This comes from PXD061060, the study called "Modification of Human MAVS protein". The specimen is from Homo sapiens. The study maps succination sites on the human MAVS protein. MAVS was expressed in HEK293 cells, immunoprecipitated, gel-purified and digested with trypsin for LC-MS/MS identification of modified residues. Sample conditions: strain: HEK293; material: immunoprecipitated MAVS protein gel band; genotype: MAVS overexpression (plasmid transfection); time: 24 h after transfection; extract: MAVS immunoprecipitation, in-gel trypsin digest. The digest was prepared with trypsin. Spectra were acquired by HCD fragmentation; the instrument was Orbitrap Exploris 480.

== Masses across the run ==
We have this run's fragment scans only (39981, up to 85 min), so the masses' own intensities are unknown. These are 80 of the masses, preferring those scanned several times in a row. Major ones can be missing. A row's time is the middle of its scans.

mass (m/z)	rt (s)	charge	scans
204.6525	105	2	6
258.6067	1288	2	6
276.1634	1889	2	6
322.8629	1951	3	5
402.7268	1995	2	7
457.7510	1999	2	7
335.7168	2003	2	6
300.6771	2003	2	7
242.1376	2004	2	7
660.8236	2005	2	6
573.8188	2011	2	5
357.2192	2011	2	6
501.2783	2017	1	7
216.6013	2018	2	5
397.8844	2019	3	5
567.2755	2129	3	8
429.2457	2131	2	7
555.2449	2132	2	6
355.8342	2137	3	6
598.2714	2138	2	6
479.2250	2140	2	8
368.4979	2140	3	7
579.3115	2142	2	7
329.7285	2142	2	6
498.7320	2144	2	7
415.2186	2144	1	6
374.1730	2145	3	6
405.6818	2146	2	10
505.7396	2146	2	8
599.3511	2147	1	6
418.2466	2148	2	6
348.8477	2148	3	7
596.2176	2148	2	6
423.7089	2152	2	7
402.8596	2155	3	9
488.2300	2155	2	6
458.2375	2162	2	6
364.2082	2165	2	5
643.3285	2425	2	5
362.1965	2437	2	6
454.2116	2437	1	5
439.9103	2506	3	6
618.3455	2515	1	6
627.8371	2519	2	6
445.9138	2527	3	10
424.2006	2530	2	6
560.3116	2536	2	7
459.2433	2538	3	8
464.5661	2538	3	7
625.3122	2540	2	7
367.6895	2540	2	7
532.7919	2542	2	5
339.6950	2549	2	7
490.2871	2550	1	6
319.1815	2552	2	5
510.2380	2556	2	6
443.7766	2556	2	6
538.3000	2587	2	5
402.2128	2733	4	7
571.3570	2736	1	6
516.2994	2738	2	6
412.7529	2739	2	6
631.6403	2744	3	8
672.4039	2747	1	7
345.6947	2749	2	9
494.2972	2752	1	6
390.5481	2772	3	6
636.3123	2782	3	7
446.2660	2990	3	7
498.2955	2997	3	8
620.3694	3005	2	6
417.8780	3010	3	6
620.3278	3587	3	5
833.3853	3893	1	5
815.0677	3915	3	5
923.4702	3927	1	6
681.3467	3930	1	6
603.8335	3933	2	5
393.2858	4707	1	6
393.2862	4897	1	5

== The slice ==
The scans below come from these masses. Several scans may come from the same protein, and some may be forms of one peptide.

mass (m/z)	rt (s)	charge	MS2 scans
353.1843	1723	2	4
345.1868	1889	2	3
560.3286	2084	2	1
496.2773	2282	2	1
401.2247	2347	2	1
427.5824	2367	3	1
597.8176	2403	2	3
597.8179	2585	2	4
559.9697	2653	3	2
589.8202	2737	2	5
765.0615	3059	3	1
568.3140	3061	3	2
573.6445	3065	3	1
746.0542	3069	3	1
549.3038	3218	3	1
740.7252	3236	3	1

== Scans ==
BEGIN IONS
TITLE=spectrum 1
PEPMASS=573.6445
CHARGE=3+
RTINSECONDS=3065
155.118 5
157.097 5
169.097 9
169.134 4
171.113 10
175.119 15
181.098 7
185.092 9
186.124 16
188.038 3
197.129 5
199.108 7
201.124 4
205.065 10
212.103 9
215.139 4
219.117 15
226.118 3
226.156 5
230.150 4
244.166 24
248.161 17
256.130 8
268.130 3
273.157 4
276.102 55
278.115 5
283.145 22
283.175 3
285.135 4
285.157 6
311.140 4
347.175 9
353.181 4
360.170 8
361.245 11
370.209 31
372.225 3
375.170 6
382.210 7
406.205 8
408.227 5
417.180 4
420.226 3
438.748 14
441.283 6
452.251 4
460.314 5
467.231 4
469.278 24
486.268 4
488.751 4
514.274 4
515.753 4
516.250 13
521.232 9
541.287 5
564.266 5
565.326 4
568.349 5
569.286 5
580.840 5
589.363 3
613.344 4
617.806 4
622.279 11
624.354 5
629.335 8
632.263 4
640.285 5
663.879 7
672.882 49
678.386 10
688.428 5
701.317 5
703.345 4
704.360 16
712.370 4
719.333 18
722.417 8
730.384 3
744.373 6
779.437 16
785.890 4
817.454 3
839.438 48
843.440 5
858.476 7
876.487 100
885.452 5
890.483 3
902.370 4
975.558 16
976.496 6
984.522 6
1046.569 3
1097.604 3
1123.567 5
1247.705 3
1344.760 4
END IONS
Leading candidate: AGM[+15.9949]VPSK[+57.0215]VPTSMVLTK
Certainty: probable
Other contenders: nothing close
Source protein: Mitochondrial antiviral-signaling protein (MAVS, Q7Z434)
Matched peaks: b3-CH4SO at 212.103, y2-H2O at 230.150, y2 at 248.161, b3 at 276.102, a4 at 347.175, y3 at 361.245, internal PSK[+57.0215] at 370.209, internal SK[+57.0215]V at 372.225, b4 at 375.170, b5-CH4SO at 408.227, internal PTSM at 417.180, y8++ at 438.748, y4 at 460.314, internal VPSK[+57.0215] at 469.278, internal PTSMV at 516.250, y10++ at 580.840, y11++ at 624.354, internal PTSMVL at 629.335, y12-H2O++ at 663.879, y12++ at 672.882, y6 at 678.386, y13++ at 722.417, b7 at 744.373, y7 at 779.437, b8 at 843.440, y8-H2O at 858.476, y8 at 876.487, y9 at 975.558, y11 at 1247.705, y12 at 1344.760

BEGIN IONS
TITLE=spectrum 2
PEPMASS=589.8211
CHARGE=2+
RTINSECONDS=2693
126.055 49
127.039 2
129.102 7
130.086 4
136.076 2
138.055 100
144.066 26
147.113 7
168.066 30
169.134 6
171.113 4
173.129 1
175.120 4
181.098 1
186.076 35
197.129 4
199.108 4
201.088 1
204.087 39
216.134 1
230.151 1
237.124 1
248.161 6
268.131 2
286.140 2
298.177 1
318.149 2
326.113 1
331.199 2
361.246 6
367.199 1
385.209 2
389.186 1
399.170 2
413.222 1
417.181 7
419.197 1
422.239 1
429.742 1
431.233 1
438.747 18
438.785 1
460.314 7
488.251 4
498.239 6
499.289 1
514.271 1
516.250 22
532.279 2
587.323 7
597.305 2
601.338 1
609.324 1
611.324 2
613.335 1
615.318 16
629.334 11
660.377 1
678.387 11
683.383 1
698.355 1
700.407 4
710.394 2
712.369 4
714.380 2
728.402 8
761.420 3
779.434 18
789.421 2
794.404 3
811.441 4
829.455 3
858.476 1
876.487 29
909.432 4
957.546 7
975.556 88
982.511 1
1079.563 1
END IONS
Leading candidate: VPTSMVLTK + O-linked sugar of composition HexNAc1 (+203.079 Da) (site open)
Certainty: probable
Other contenders: nothing close
Source protein: Mitochondrial antiviral-signaling protein (MAVS, Q7Z434)
Matched peaks: y1-H2O at 129.102, y1-NH3 at 130.086, ox HexNAc fragment at 138.055, ox HexNAc fragment at 144.066, y1 at 147.113, ox HexNAc-2H2O at 168.066, a2 at 169.134, internal PT-CO at 171.113, internal PT-H2O at 181.098, ox HexNAc-H2O at 186.076, b2 at 197.129, internal PT at 199.108, ox HexNAc at 204.087, y2-H2O at 230.151, y2 at 248.161, internal PTS-H2O at 268.131, internal PTS at 286.140, b3 at 298.177, internal SMV at 318.149, y3 at 361.246, b4-H2O at 367.199, b4 at 385.209, internal PTSM at 417.181, internal TSMV at 419.197, y8-H2O++ at 429.742, internal SMVL at 431.233, y8++ at 438.747, y4 at 460.314, a5 at 488.251, b5-H2O at 498.239, b5 at 516.250, a6 at 587.323, b6-H2O at 597.305, b6 at 615.318, internal PTSMVL at 629.334, y6-H2O at 660.377, y6 at 678.387, a7 at 700.407, b7-H2O at 710.394, b7 at 728.402, y7-H2O at 761.420, y7 at 779.434, b8-H2O at 811.441, b8 at 829.455, y8-H2O at 858.476, y8 at 876.487, Y0 at 975.556

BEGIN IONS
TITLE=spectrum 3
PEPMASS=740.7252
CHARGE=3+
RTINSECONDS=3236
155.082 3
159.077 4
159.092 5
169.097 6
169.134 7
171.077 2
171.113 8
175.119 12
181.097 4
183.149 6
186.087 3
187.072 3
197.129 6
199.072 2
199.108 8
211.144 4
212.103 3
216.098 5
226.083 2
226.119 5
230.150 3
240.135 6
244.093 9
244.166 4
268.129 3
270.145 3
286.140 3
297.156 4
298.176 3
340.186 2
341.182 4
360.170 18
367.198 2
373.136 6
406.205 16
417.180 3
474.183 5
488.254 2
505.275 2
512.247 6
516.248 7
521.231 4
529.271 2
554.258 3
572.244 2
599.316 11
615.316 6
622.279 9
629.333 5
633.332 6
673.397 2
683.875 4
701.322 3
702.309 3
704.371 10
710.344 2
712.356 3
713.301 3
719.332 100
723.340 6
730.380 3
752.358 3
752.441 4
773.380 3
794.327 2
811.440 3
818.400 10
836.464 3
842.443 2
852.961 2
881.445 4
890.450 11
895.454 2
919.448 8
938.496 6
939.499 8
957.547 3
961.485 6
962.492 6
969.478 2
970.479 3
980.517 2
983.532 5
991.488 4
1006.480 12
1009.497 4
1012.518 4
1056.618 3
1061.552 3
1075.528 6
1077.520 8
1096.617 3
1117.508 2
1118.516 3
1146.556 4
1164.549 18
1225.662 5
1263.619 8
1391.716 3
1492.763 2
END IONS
Leading candidate: VPTSMVLTKVSASTVPTDGSSR
Certainty: confident
Other contenders: nothing close
Source protein: Mitochondrial antiviral-signaling protein (MAVS, Q7Z434)
Matched peaks: internal SA at 159.077, a2 at 169.134, internal PT-CO at 171.113, y1 at 175.119, internal PT-H2O at 181.097, b2 at 197.129, internal PT at 199.108, internal TK at 230.150, internal PTS-H2O at 268.129, internal PTS at 286.140, b3 at 298.176, y7++ at 360.170, b4-H2O at 367.198, y4 at 406.205, internal PTSM at 417.180, a5 at 488.254, b5 at 516.248, y5 at 521.231, b6 at 615.316, y6 at 622.279, internal PTSMVL at 629.333, y7-H2O at 701.322, y7-NH3 at 702.309, y7 at 719.332, b8-H2O at 811.440, y8 at 818.400, y17++ at 852.961, y9 at 919.448, b9 at 957.547, y10 at 1006.480, y20++ at 1012.518, b10 at 1056.618, y11 at 1077.520, y12 at 1164.549, y13 at 1263.619, y14 at 1391.716, y15 at 1492.763

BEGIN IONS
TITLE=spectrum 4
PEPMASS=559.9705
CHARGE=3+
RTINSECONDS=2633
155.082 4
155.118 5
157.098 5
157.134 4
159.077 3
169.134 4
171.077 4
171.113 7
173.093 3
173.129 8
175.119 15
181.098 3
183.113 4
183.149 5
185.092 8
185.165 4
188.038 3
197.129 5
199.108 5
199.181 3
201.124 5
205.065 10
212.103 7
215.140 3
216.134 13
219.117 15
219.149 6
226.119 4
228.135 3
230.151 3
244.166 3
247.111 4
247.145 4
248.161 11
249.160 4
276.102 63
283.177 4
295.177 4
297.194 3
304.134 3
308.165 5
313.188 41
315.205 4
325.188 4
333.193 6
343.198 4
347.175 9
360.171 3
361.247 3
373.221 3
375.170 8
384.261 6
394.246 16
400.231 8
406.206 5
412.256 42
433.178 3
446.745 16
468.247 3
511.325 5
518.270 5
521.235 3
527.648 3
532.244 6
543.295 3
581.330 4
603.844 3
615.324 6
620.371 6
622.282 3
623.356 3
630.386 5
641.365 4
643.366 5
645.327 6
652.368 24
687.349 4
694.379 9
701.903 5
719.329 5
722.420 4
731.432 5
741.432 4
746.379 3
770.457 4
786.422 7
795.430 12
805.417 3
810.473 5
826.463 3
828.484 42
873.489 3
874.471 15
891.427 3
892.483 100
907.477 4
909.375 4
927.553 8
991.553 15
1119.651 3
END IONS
Against scan 1, this peptide measures about 41.02 Da lighter. The peaks in common include that scan's b3, b4, y2 and y3. Moved by the same mass, divided by the ion's charge: scan 1's y11++ to 603.844, y12++ to 652.368, y13++ to 701.903.
Leading candidate: AGM[+15.9949]VPSKVPTSM[+15.9949]VLTK
Certainty: confident
Other contenders: nothing close
Source protein: Mitochondrial antiviral-signaling protein (MAVS, Q7Z434)
Matched peaks: b3-CH4SO at 212.103, y2-H2O at 230.151, y2 at 248.161, b3 at 276.102, y5-H2O++ at 295.177, internal SKV-H2O at 297.194, internal GM[+15.9949]V at 304.134, internal PSK at 313.188, internal SKV at 315.205, a4 at 347.175, y3 at 361.247, b4 at 375.170, internal VPSK at 412.256, internal PTSM[+15.9949] at 433.178, y8++ at 446.745, internal PTSM[+15.9949]V at 532.244, y11++ at 603.844, y12-CH4SO++ at 620.371, b7-CH4SO at 623.356, y6-CH4SO at 630.386, y12-H2O++ at 643.366, internal PTSM[+15.9949]VL at 645.327, y12++ at 652.368, b7 at 687.349, y6 at 694.379, y13++ at 701.903, b8-CH4SO at 722.420, y7-CH4SO at 731.432, b8 at 786.422, y7 at 795.430, y8-CH4SO at 828.484, y8-H2O at 874.471, y8 at 892.483, y9-CH4SO at 927.553, y9 at 991.553, y10 at 1119.651

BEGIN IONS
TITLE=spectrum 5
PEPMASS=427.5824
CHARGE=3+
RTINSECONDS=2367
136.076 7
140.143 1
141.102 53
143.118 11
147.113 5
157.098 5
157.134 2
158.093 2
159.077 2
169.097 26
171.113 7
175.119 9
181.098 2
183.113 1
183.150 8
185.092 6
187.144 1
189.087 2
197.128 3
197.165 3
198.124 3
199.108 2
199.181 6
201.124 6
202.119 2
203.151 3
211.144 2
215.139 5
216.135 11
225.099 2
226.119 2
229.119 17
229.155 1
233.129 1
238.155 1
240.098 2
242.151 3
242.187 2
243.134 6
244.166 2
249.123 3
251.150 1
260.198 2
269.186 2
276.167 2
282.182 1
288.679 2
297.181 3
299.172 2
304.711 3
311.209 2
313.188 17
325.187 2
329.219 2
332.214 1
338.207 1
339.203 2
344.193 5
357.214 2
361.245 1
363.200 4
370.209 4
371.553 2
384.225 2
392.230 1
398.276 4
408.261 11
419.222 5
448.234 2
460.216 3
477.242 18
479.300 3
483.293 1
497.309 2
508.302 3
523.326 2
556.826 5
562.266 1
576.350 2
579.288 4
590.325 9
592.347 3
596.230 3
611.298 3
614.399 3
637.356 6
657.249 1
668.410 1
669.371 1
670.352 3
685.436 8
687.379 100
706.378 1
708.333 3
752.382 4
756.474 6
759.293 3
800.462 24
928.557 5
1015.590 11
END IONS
Leading candidate: PAPSKLPINSTR
Certainty: confident
Other contenders: nothing close
Source protein: Mitochondrial antiviral-signaling protein (MAVS, Q7Z434)
Matched peaks: a2 at 141.102, internal PS-CO at 157.098, y1-NH3 at 158.093, b2 at 169.097, y1 at 175.119, internal LP-CO at 183.150, internal PS at 185.092, internal ST at 189.087, internal SK-H2O at 198.124, internal LP at 211.144, internal SK at 216.135, a3 at 238.155, internal KL at 242.187, y2 at 276.167, b6-H2O++ at 288.679, internal SKL-H2O at 311.209, internal PSK at 313.188, internal PIN at 325.187, internal SKL at 329.219, y9+++ at 339.203, y6++ at 344.193, y3 at 363.200, y10+++ at 371.553, internal APSK at 384.225, y4-NH3 at 460.216, y4 at 477.242, y9++ at 508.302, internal PSKLP at 523.326, y10++ at 556.826, b6-H2O at 576.350, y5 at 590.325, y11++ at 592.347, y6-H2O at 669.371, y6-NH3 at 670.352, y6 at 687.379, y7 at 800.462, y8 at 928.557, y9 at 1015.590

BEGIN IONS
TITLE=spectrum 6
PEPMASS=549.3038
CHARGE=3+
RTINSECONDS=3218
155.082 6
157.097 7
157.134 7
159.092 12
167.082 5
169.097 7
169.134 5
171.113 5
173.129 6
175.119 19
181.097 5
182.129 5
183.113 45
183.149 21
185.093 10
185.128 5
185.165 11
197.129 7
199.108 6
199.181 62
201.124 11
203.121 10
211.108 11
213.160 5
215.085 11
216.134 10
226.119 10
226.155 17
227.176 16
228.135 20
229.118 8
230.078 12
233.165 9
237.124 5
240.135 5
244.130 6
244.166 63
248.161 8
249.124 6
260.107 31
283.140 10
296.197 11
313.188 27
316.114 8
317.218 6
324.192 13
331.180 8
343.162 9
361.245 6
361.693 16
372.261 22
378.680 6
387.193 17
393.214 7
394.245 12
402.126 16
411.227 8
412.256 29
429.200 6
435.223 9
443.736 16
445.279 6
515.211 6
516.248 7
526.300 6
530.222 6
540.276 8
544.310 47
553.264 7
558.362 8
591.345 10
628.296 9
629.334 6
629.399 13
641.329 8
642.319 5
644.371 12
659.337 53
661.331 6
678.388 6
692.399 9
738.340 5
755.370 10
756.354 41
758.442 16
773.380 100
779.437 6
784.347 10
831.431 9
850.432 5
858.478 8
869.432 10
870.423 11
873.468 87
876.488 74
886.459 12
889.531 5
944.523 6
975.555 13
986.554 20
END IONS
Compared with scan 1, this peptide measures about 73.02 Da lighter. Shared peaks include scan 1's y2, y3, y6, y7, y8 and y9.
Leading candidate: AGMVPSKVPTSMVLTK
Certainty: probable
Other contenders: nothing close
Source protein: Mitochondrial antiviral-signaling protein (MAVS, Q7Z434)
Matched peaks: y2 at 248.161, b3 at 260.107, y6-NH3++ at 331.180, y3 at 361.245, y12++ at 644.371, y6 at 678.388, y7 at 779.437, y8-H2O at 858.478, y8 at 876.488, y9 at 975.555

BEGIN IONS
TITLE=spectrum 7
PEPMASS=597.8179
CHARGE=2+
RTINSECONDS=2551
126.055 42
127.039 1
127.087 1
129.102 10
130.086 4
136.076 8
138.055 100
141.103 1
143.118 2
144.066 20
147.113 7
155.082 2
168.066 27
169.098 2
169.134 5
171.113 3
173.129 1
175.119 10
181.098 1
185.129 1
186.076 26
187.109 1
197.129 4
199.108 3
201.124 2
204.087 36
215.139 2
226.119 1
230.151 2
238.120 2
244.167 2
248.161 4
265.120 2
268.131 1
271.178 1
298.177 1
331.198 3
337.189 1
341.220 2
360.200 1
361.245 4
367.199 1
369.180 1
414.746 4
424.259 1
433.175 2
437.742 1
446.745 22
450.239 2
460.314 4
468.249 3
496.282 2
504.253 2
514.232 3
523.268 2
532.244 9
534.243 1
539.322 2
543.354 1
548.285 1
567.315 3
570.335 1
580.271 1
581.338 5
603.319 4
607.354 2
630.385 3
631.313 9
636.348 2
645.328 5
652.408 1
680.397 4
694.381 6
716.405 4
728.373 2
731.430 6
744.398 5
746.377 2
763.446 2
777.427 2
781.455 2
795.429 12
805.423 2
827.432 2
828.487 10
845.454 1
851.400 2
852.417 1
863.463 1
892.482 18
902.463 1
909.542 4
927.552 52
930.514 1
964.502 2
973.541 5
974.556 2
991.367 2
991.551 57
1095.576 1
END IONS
Leading candidate: VPTSM[+15.9949]VLTK and O-linked sugar of composition HexNAc1 (+203.079 Da), position not fixed by the fragments
Certainty: probable
Other contenders: nothing close
Source protein: Mitochondrial antiviral-signaling protein (MAVS, Q7Z434)
Matched peaks: y1-H2O at 129.102, y1-NH3 at 130.086, ox HexNAc fragment at 138.055, ox HexNAc fragment at 144.066, y1 at 147.113, ox HexNAc-2H2O at 168.066, a2 at 169.134, internal PT-CO at 171.113, internal PT-H2O at 181.098, ox HexNAc-H2O at 186.076, b2 at 197.129, internal PT at 199.108, ox HexNAc at 204.087, internal LT at 215.139, y2-H2O at 230.151, y2 at 248.161, b3 at 298.177, y3 at 361.245, b4-H2O at 367.199, y8-CH4SO++ at 414.746, internal PTSM[+15.9949] at 433.175, y8-H2O++ at 437.742, y8++ at 446.745, y4 at 460.314, b5-CH4SO at 468.249, Y0++ at 496.282, a5 at 504.253, b5-H2O at 514.232, b5 at 532.244, y5-CH4SO at 543.354, b6-CH4SO at 567.315, a6 at 603.319, y5 at 607.354, y6-CH4SO at 630.385, b6 at 631.313, internal PTSM[+15.9949]VL at 645.328, b7-CH4SO at 680.397, y6 at 694.381, a7 at 716.405, y7-CH4SO at 731.430, b7 at 744.398, y7 at 795.429, b8-H2O at 827.432, y8-CH4SO at 828.487, y8 at 892.482, Y0 at 991.551

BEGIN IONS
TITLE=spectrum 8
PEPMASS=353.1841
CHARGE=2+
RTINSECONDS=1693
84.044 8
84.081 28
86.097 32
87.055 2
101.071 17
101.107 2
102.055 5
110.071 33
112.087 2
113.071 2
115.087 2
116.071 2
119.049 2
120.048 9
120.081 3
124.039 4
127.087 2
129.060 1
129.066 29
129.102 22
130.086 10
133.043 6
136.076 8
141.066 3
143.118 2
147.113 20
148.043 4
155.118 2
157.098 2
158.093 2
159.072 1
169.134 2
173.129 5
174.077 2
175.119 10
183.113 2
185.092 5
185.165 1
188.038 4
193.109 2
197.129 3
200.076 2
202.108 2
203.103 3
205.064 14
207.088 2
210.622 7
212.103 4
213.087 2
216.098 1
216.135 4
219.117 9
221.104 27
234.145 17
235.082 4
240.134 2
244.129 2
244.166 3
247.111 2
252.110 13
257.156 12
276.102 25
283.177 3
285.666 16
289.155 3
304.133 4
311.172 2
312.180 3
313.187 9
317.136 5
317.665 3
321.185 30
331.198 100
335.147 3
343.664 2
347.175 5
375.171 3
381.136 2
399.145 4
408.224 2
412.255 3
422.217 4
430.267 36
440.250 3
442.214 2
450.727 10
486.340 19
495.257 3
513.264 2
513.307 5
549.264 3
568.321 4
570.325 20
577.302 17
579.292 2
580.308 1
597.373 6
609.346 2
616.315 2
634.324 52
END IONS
Relative to scan 4, this peptide measures about 972.54 Da lighter. Shared peaks include scan 4's b3 and b4. Moved by the same mass: that scan's y10 to 147.113 (y1 here).
Leading candidate: AGM[+15.9949]VPSK
Certainty: confident
Other contenders: nothing close
Source protein: Mitochondrial antiviral-signaling protein (MAVS, Q7Z434)
Matched peaks: immonium K-NH3 at 84.081, a2 at 101.071, immonium K at 101.107, b2 at 129.066, y1-H2O at 129.102, y1-NH3 at 130.086, y1 at 147.113, internal PS-CO at 157.098, internal VP-CO at 169.134, internal PS at 185.092, internal VP at 197.129, internal GM[+15.9949] at 205.064, b3-CH4SO at 212.103, y2-H2O at 216.135, internal M[+15.9949]V-CO at 219.117, y2 at 234.145, internal M[+15.9949]V at 247.111, y5-CH4SO++ at 257.156, b3 at 276.102, y6-CH4SO++ at 285.666, y5++ at 289.155, internal GM[+15.9949]V at 304.133, b4-CH4SO at 311.172, y3-H2O at 313.187, y6++ at 317.665, precursor-CH4SO++ at 321.185, y3 at 331.198, a4 at 347.175, b4 at 375.171, b5-CH4SO at 408.224, y4-H2O at 412.255, y4 at 430.267, b6-CH4SO at 495.257, y5-CH4SO at 513.307, y6-CH4SO at 570.325, y5 at 577.302, y6-H2O at 616.315, y6 at 634.324

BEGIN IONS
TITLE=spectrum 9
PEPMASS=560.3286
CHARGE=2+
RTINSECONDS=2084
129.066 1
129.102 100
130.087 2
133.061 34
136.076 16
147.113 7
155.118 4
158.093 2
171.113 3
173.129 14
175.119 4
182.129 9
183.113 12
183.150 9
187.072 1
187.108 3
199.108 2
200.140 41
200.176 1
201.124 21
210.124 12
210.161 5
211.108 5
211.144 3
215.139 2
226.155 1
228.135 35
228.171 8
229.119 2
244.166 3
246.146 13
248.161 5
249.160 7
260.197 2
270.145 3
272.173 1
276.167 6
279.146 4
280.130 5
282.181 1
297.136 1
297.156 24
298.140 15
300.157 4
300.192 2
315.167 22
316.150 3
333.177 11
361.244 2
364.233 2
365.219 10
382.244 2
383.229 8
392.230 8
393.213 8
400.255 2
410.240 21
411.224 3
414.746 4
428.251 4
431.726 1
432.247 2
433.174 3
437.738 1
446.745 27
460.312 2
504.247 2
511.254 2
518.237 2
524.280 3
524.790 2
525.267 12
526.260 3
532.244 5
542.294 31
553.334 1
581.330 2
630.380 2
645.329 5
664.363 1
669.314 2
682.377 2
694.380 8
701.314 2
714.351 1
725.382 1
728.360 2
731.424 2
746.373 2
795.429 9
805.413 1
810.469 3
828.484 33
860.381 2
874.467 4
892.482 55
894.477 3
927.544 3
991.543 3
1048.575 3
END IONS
Relative to scan 4, the neutral mass is about 558.25 Da lighter. Recurring here: scan 4's y2, y3, y6, y7, y8, y8++ and y9. Moved by the same mass: that scan's b8 to 228.171 (b2 here).
Leading candidate: KVPTSM[+15.9949]VLTK
Certainty: confident
Other contenders: nothing close
Source protein: Mitochondrial antiviral-signaling protein (MAVS, Q7Z434)
Matched peaks: y1-H2O at 129.102, y1-NH3 at 130.087, y1 at 147.113, a2 at 200.176, b2-H2O at 210.161, b2-NH3 at 211.144, b2 at 228.171, y2 at 248.161, y3 at 361.244, y8-CH4SO++ at 414.746, y8-H2O++ at 437.738, y8++ at 446.745, y4 at 460.312, y6-CH4SO at 630.380, y6 at 694.380, y7 at 795.429, y8-CH4SO at 828.484, y8-H2O at 874.467, y8 at 892.482, y9 at 991.543

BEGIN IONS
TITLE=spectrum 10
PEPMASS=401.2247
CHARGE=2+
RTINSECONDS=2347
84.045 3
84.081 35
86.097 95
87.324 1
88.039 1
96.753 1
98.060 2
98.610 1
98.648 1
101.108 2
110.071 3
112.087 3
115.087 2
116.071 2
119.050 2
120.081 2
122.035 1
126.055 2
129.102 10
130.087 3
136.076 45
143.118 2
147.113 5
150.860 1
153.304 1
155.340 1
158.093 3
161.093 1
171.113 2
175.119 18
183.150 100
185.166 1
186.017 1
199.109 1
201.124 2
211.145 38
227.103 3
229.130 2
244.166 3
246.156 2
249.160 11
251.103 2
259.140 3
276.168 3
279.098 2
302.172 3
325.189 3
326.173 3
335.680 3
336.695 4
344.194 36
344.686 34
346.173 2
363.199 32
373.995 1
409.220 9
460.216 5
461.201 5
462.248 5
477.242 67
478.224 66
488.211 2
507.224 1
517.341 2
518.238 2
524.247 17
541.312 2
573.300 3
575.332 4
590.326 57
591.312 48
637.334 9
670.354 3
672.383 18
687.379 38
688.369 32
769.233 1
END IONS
Against scan 5, the neutral mass is about 479.29 Da lighter. The peaks in common include that scan's y1, y2 and y3.
Leading candidate: LPIN[+0.9840]STR
Certainty: probable
Other contenders: nothing close
Source protein: Mitochondrial antiviral-signaling protein (MAVS, Q7Z434)
Matched peaks: immonium L/I at 86.097, immonium R-NH3 at 112.087, y1-NH3 at 158.093, y1 at 175.119, a2 at 183.150, b2 at 211.145, y2-NH3 at 259.140, y2 at 276.168, internal PIN[+0.9840] at 326.173, y6-H2O++ at 335.680, y6++ at 344.686, y3-NH3 at 346.173, y3 at 363.199, y4-H2O at 460.216, y4-NH3 at 461.201, y4 at 478.224, y5-H2O at 573.300, y5 at 591.312, y6-H2O at 670.354, y6 at 688.369

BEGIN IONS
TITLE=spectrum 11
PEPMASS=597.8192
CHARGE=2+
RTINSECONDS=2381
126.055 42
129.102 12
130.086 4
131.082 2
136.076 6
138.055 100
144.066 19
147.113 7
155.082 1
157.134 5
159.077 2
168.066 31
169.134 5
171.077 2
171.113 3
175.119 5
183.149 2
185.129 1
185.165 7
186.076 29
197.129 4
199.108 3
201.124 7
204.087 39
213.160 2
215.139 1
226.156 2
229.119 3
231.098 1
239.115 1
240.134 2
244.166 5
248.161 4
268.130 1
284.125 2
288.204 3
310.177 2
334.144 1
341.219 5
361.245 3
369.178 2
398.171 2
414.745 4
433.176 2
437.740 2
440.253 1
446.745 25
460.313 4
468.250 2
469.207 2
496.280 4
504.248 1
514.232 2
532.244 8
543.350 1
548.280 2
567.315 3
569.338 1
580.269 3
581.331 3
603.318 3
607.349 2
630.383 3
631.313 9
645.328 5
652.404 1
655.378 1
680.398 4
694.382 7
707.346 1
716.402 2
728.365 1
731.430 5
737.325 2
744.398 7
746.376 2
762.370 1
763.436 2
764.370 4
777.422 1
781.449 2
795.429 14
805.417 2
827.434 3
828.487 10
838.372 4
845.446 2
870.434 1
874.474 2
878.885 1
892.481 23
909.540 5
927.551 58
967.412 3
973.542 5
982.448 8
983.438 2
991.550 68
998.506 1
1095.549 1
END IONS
Leading candidate: VPTSM[+15.9949]VLTK and O-linked sugar of composition HexNAc1 (+203.079 Da), position not fixed by the fragments
Certainty: probable
Other contenders: nothing close
Source protein: Mitochondrial antiviral-signaling protein (MAVS, Q7Z434)
Matched peaks: y1-H2O at 129.102, y1-NH3 at 130.086, ox HexNAc fragment at 138.055, ox HexNAc fragment at 144.066, y1 at 147.113, ox HexNAc-2H2O at 168.066, a2 at 169.134, internal PT-CO at 171.113, internal VL-CO at 185.165, ox HexNAc-H2O at 186.076, b2 at 197.129, internal PT at 199.108, ox HexNAc at 204.087, internal VL at 213.160, internal LT at 215.139, y2 at 248.161, internal SM[+15.9949]V at 334.144, y3 at 361.245, y8-CH4SO++ at 414.745, internal PTSM[+15.9949] at 433.176, y8-H2O++ at 437.740, y8++ at 446.745, y4 at 460.313, Y0++ at 496.280, a5 at 504.248, b5-H2O at 514.232, b5 at 532.244, y5-CH4SO at 543.350, b6-CH4SO at 567.315, a6 at 603.318, y5 at 607.349, y6-CH4SO at 630.383, b6 at 631.313, internal PTSM[+15.9949]VL at 645.328, b7-CH4SO at 680.398, y6 at 694.382, a7 at 716.402, y7-CH4SO at 731.430, b7 at 744.398, y7-H2O at 777.422, b8-CH4SO at 781.449, y7 at 795.429, b8-H2O at 827.434, y8-CH4SO at 828.487, b8 at 845.446, y8-H2O at 874.474, y8 at 892.481, Y0 at 991.550

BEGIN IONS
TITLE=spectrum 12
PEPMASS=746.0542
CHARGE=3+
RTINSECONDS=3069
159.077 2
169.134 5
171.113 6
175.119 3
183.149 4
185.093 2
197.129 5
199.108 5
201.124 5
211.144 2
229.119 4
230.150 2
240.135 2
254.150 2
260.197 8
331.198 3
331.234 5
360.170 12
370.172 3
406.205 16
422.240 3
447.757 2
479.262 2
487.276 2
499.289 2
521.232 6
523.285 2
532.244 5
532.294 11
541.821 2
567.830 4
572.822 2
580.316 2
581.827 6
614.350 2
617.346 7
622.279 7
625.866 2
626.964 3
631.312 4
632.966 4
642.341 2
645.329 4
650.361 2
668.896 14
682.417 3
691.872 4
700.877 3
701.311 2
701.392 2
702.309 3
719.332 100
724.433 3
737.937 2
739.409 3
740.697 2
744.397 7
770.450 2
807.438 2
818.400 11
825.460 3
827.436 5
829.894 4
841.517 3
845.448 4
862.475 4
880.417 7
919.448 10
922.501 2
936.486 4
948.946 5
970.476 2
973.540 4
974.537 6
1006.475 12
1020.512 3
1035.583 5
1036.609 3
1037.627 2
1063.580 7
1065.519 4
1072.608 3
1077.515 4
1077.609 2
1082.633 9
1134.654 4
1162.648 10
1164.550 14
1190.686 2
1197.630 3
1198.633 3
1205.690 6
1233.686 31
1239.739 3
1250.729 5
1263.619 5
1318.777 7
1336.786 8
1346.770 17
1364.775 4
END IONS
Against scan 3, the neutral mass is about 15.99 Da heavier. Recurring here: scan 3's y7, y7++, y8, y9, y10, y11, y12 and y13. Shifted by that mass, divided by the ion's charge: that scan's b5 to 532.244, b6 to 631.312, b9 to 973.540, b10 to 1072.608, y20++ to 1020.512.
Leading candidate: VPTSM[+15.9949]VLTKVSASTVPTDGSSR
Certainty: confident
Other contenders: nothing close
Source protein: Mitochondrial antiviral-signaling protein (MAVS, Q7Z434)
Matched peaks: internal SA at 159.077, a2 at 169.134, internal PT-CO at 171.113, y1 at 175.119, b2 at 197.129, internal PT at 199.108, internal TV at 201.124, internal TK at 230.150, y7++ at 360.170, y4 at 406.205, b9++ at 487.276, y5 at 521.232, b5 at 532.244, y6 at 622.279, b6 at 631.312, internal PTSM[+15.9949]VL at 645.329, b14-H2O++ at 700.877, y7-NH3 at 702.309, y7 at 719.332, b7 at 744.397, y8 at 818.400, b8-H2O at 827.436, b8 at 845.448, y9 at 919.448, b9 at 973.540, y10 at 1006.475, y20++ at 1020.512, b10 at 1072.608, y11 at 1077.515, y12 at 1164.550, y13 at 1263.619

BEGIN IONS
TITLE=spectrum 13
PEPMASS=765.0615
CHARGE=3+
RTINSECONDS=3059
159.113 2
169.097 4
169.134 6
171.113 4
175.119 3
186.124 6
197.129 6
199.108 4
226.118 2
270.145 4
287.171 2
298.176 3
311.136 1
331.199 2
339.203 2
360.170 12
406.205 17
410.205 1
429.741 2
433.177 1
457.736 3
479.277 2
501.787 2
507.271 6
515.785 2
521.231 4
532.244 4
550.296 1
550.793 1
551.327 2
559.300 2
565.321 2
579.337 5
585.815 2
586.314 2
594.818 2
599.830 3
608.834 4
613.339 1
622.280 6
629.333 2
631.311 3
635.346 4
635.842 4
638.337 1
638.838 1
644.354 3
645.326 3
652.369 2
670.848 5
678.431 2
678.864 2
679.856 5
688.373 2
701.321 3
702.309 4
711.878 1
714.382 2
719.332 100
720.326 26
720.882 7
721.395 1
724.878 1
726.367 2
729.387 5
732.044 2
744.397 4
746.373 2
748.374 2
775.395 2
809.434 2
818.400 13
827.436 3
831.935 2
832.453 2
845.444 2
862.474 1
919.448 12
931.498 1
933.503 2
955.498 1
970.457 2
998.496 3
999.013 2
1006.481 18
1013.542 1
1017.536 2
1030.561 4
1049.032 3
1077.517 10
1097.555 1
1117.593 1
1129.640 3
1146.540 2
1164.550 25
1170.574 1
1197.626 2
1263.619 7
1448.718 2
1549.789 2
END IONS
Relative to scan 12, the neutral mass is about 57.02 Da heavier. The peaks in common include scan 12's y7, y7++, y8, y9, y10, y11, y12 and y13. Moved by the same mass, divided by the ion's charge: scan 12's b9 to 1030.561, b9++ to 515.785, y20++ to 1049.032.
Leading candidate: VPTSM[+15.9949]VLTK[+57.0215]VSASTVPTDGSSR
Certainty: probable
Other contenders: nothing close
Source protein: Mitochondrial antiviral-signaling protein (MAVS, Q7Z434)
Matched peaks: a2 at 169.134, internal PT-CO at 171.113, y1 at 175.119, b2 at 197.129, internal PT at 199.108, internal TK[+57.0215] at 287.171, b3 at 298.176, y7++ at 360.170, y4 at 406.205, internal PTSM[+15.9949] at 433.177, b9-NH3++ at 507.271, b9++ at 515.785, y5 at 521.231, b5 at 532.244, b10++ at 565.321, b11-H2O++ at 599.830, b11++ at 608.834, y6 at 622.280, b6 at 631.311, b12-H2O++ at 635.346, b12-NH3++ at 635.842, b12++ at 644.354, internal PTSM[+15.9949]VL at 645.326, b13-H2O++ at 678.864, y7-H2O at 701.321, y7-NH3 at 702.309, y7 at 719.332, y14++ at 724.878, b14-H2O++ at 729.387, y21+++ at 732.044, b7 at 744.397, y15++ at 775.395, y8 at 818.400, b8-H2O at 827.436, y16++ at 831.935, b8 at 845.444, y9 at 919.448, y19++ at 998.496, y10 at 1006.481, b9-NH3 at 1013.542, b9 at 1030.561, y20++ at 1049.032, y11 at 1077.517, y21++ at 1097.555, y12-H2O at 1146.540, y12 at 1164.550, y13 at 1263.619, y15 at 1549.789

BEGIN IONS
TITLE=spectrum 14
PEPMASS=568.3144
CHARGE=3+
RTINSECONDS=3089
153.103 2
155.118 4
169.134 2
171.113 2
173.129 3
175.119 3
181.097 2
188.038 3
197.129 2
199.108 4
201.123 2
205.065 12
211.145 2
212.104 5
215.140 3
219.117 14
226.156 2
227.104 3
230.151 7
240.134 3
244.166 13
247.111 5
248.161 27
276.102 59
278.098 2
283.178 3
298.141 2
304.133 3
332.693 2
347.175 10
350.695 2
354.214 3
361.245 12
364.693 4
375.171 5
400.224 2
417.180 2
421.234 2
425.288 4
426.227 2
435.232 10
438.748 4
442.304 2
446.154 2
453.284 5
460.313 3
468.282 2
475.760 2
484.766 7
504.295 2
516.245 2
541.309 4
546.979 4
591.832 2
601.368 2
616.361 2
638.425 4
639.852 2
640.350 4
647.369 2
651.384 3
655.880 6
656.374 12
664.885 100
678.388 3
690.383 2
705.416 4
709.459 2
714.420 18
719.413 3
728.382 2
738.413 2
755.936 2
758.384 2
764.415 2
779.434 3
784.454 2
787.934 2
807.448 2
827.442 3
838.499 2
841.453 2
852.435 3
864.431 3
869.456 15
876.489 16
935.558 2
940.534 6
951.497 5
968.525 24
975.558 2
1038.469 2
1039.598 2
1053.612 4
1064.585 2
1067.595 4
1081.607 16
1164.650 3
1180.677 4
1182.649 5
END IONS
Leading candidate: AGMVPSK[+57.0215]VPTSMVLTK
Certainty: possible
Other contenders: AGM[+57.0215]VPSKVPTSMVLTK, unlikely
These differ only in where the modification sits.
Source protein: Mitochondrial antiviral-signaling protein (MAVS, Q7Z434), if the peptide is right
Matched peaks, taking the likeliest candidate: y2-H2O at 230.151, y2 at 248.161, y3 at 361.245, b7++ at 364.693, y8++ at 438.748, y4-H2O at 442.304, y4 at 460.313, y6 at 678.388, b7 at 728.382, y7 at 779.434, y14++ at 787.934, y15-H2O++ at 807.448, b8 at 827.442, y8 at 876.489, y9 at 975.558

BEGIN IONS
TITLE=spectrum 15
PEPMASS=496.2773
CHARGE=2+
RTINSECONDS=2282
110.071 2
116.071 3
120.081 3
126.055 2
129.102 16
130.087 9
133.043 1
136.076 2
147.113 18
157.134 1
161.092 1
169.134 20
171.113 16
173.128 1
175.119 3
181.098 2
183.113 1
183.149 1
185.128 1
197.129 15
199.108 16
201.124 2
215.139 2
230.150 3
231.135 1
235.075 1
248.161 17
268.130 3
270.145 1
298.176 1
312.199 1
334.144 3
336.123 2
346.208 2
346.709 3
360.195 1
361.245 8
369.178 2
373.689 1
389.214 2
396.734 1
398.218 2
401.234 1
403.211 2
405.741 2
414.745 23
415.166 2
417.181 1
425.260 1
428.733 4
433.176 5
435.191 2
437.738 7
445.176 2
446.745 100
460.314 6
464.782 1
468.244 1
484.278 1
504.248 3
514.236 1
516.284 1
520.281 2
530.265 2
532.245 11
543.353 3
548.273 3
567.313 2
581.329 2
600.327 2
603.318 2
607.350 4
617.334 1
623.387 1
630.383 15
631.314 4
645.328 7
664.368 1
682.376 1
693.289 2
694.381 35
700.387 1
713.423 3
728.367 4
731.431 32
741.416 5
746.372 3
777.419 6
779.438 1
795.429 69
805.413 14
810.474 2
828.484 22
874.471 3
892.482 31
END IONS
Relative to scan 9, this peptide measures about 128.10 Da lighter. Shared peaks include that scan's y1, y2, y3, y4, y6, y7, y8 and y8++.
Leading candidate: VPTSM[+15.9949]VLTK
Certainty: confident
Other contenders: nothing close
Source protein: Mitochondrial antiviral-signaling protein (MAVS, Q7Z434)
Matched peaks: y1-H2O at 129.102, y1-NH3 at 130.087, y1 at 147.113, a2 at 169.134, internal PT-CO at 171.113, internal PT-H2O at 181.098, b2 at 197.129, internal PT at 199.108, internal LT at 215.139, y2-H2O at 230.150, y2-NH3 at 231.135, internal SM[+15.9949] at 235.075, y2 at 248.161, b3 at 298.176, internal SM[+15.9949]V at 334.144, internal TSM[+15.9949] at 336.123, internal M[+15.9949]VL at 360.195, y3 at 361.245, y7-H2O++ at 389.214, y7++ at 398.218, y8-CH4SO++ at 414.745, internal PTSM[+15.9949] at 433.176, internal TSM[+15.9949]V at 435.191, y8-H2O++ at 437.738, y8++ at 446.745, y4 at 460.314, b5-CH4SO at 468.244, a5 at 504.248, b5-H2O at 514.236, b5 at 532.245, y5-CH4SO at 543.353, b6-CH4SO at 567.313, a6 at 603.318, y5 at 607.350, y6-CH4SO at 630.383, b6 at 631.314, internal PTSM[+15.9949]VL at 645.328, y6 at 694.381, y7-CH4SO at 731.431, y7-H2O at 777.419, y7 at 795.429, y8-CH4SO at 828.484, y8-H2O at 874.471, y8 at 892.482

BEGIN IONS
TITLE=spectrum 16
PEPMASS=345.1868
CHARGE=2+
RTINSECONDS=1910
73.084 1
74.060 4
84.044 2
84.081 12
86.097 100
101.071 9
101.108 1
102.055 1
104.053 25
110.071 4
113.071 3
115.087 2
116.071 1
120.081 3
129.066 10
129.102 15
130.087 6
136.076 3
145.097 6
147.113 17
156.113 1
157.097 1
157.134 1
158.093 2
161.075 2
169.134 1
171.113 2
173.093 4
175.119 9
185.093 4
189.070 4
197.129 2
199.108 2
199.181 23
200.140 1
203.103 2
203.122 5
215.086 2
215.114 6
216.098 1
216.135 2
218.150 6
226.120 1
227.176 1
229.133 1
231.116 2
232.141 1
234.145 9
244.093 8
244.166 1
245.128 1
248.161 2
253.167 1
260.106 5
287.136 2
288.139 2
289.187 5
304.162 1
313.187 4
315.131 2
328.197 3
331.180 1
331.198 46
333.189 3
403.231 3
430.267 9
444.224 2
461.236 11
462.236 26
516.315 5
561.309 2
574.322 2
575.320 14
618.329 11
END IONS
Against scan 8, this peptide measures about 15.99 Da lighter. The peaks in common include scan 8's b2, y1, y2, y3 and y4. Moved by the same mass: that scan's b3 to 260.106, y5 to 561.309, y6 to 618.329.
Leading candidate: AGMVPSK
Certainty: confident
Other contenders: nothing close
Source protein: Mitochondrial antiviral-signaling protein (MAVS, Q7Z434)
Matched peaks: immonium K-NH3 at 84.081, a2 at 101.071, immonium K at 101.108, immonium M at 104.053, b2 at 129.066, y1-H2O at 129.102, y1-NH3 at 130.087, y1 at 147.113, y2-H2O at 216.135, y2 at 234.145, b3 at 260.106, internal GMV at 288.139, y3-H2O at 313.187, y3 at 331.198, y4 at 430.267, y5 at 561.309, y6 at 618.329

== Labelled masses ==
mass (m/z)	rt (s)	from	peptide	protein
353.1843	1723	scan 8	AGM[+15.9949]VPSK	MAVS
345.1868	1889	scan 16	AGMVPSK	MAVS
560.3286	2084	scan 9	KVPTSM[+15.9949]VLTK	MAVS
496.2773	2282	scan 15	VPTSM[+15.9949]VLTK	MAVS
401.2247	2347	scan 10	LPIN[+0.9840]STR	MAVS
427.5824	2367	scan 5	PAPSKLPINSTR	MAVS
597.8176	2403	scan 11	VPTSM[+15.9949]VLTK with O-linked sugar of composition HexNAc1 (+203.079 Da) (unlocalised)	MAVS
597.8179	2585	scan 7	VPTSM[+15.9949]VLTK with O-linked sugar of composition HexNAc1 (+203.079 Da) (unlocalised)	MAVS
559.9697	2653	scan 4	AGM[+15.9949]VPSKVPTSM[+15.9949]VLTK	MAVS
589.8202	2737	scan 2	VPTSMVLTK with O-linked sugar of composition HexNAc1 (+203.079 Da) (unlocalised)	MAVS
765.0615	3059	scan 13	VPTSM[+15.9949]VLTK[+57.0215]VSASTVPTDGSSR	MAVS
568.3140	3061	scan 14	AGMVPSK[+57.0215]VPTSMVLTK (only a guess)	MAVS, if the peptide is right
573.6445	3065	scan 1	AGM[+15.9949]VPSK[+57.0215]VPTSMVLTK	MAVS
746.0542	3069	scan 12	VPTSM[+15.9949]VLTKVSASTVPTDGSSR	MAVS
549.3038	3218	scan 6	AGMVPSKVPTSMVLTK	MAVS
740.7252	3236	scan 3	VPTSMVLTKVSASTVPTDGSSR	MAVS

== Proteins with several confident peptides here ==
- Scans 1, 2, 3, 4, 5, 6, 7, 8, 9, 10, 11, 12, 13, 15 and 16: 7 peptides of Mitochondrial antiviral-signaling protein (MAVS, Q7Z434). These scans cover residues 344-384 of its 540 residues. Scan 14 may belong here too.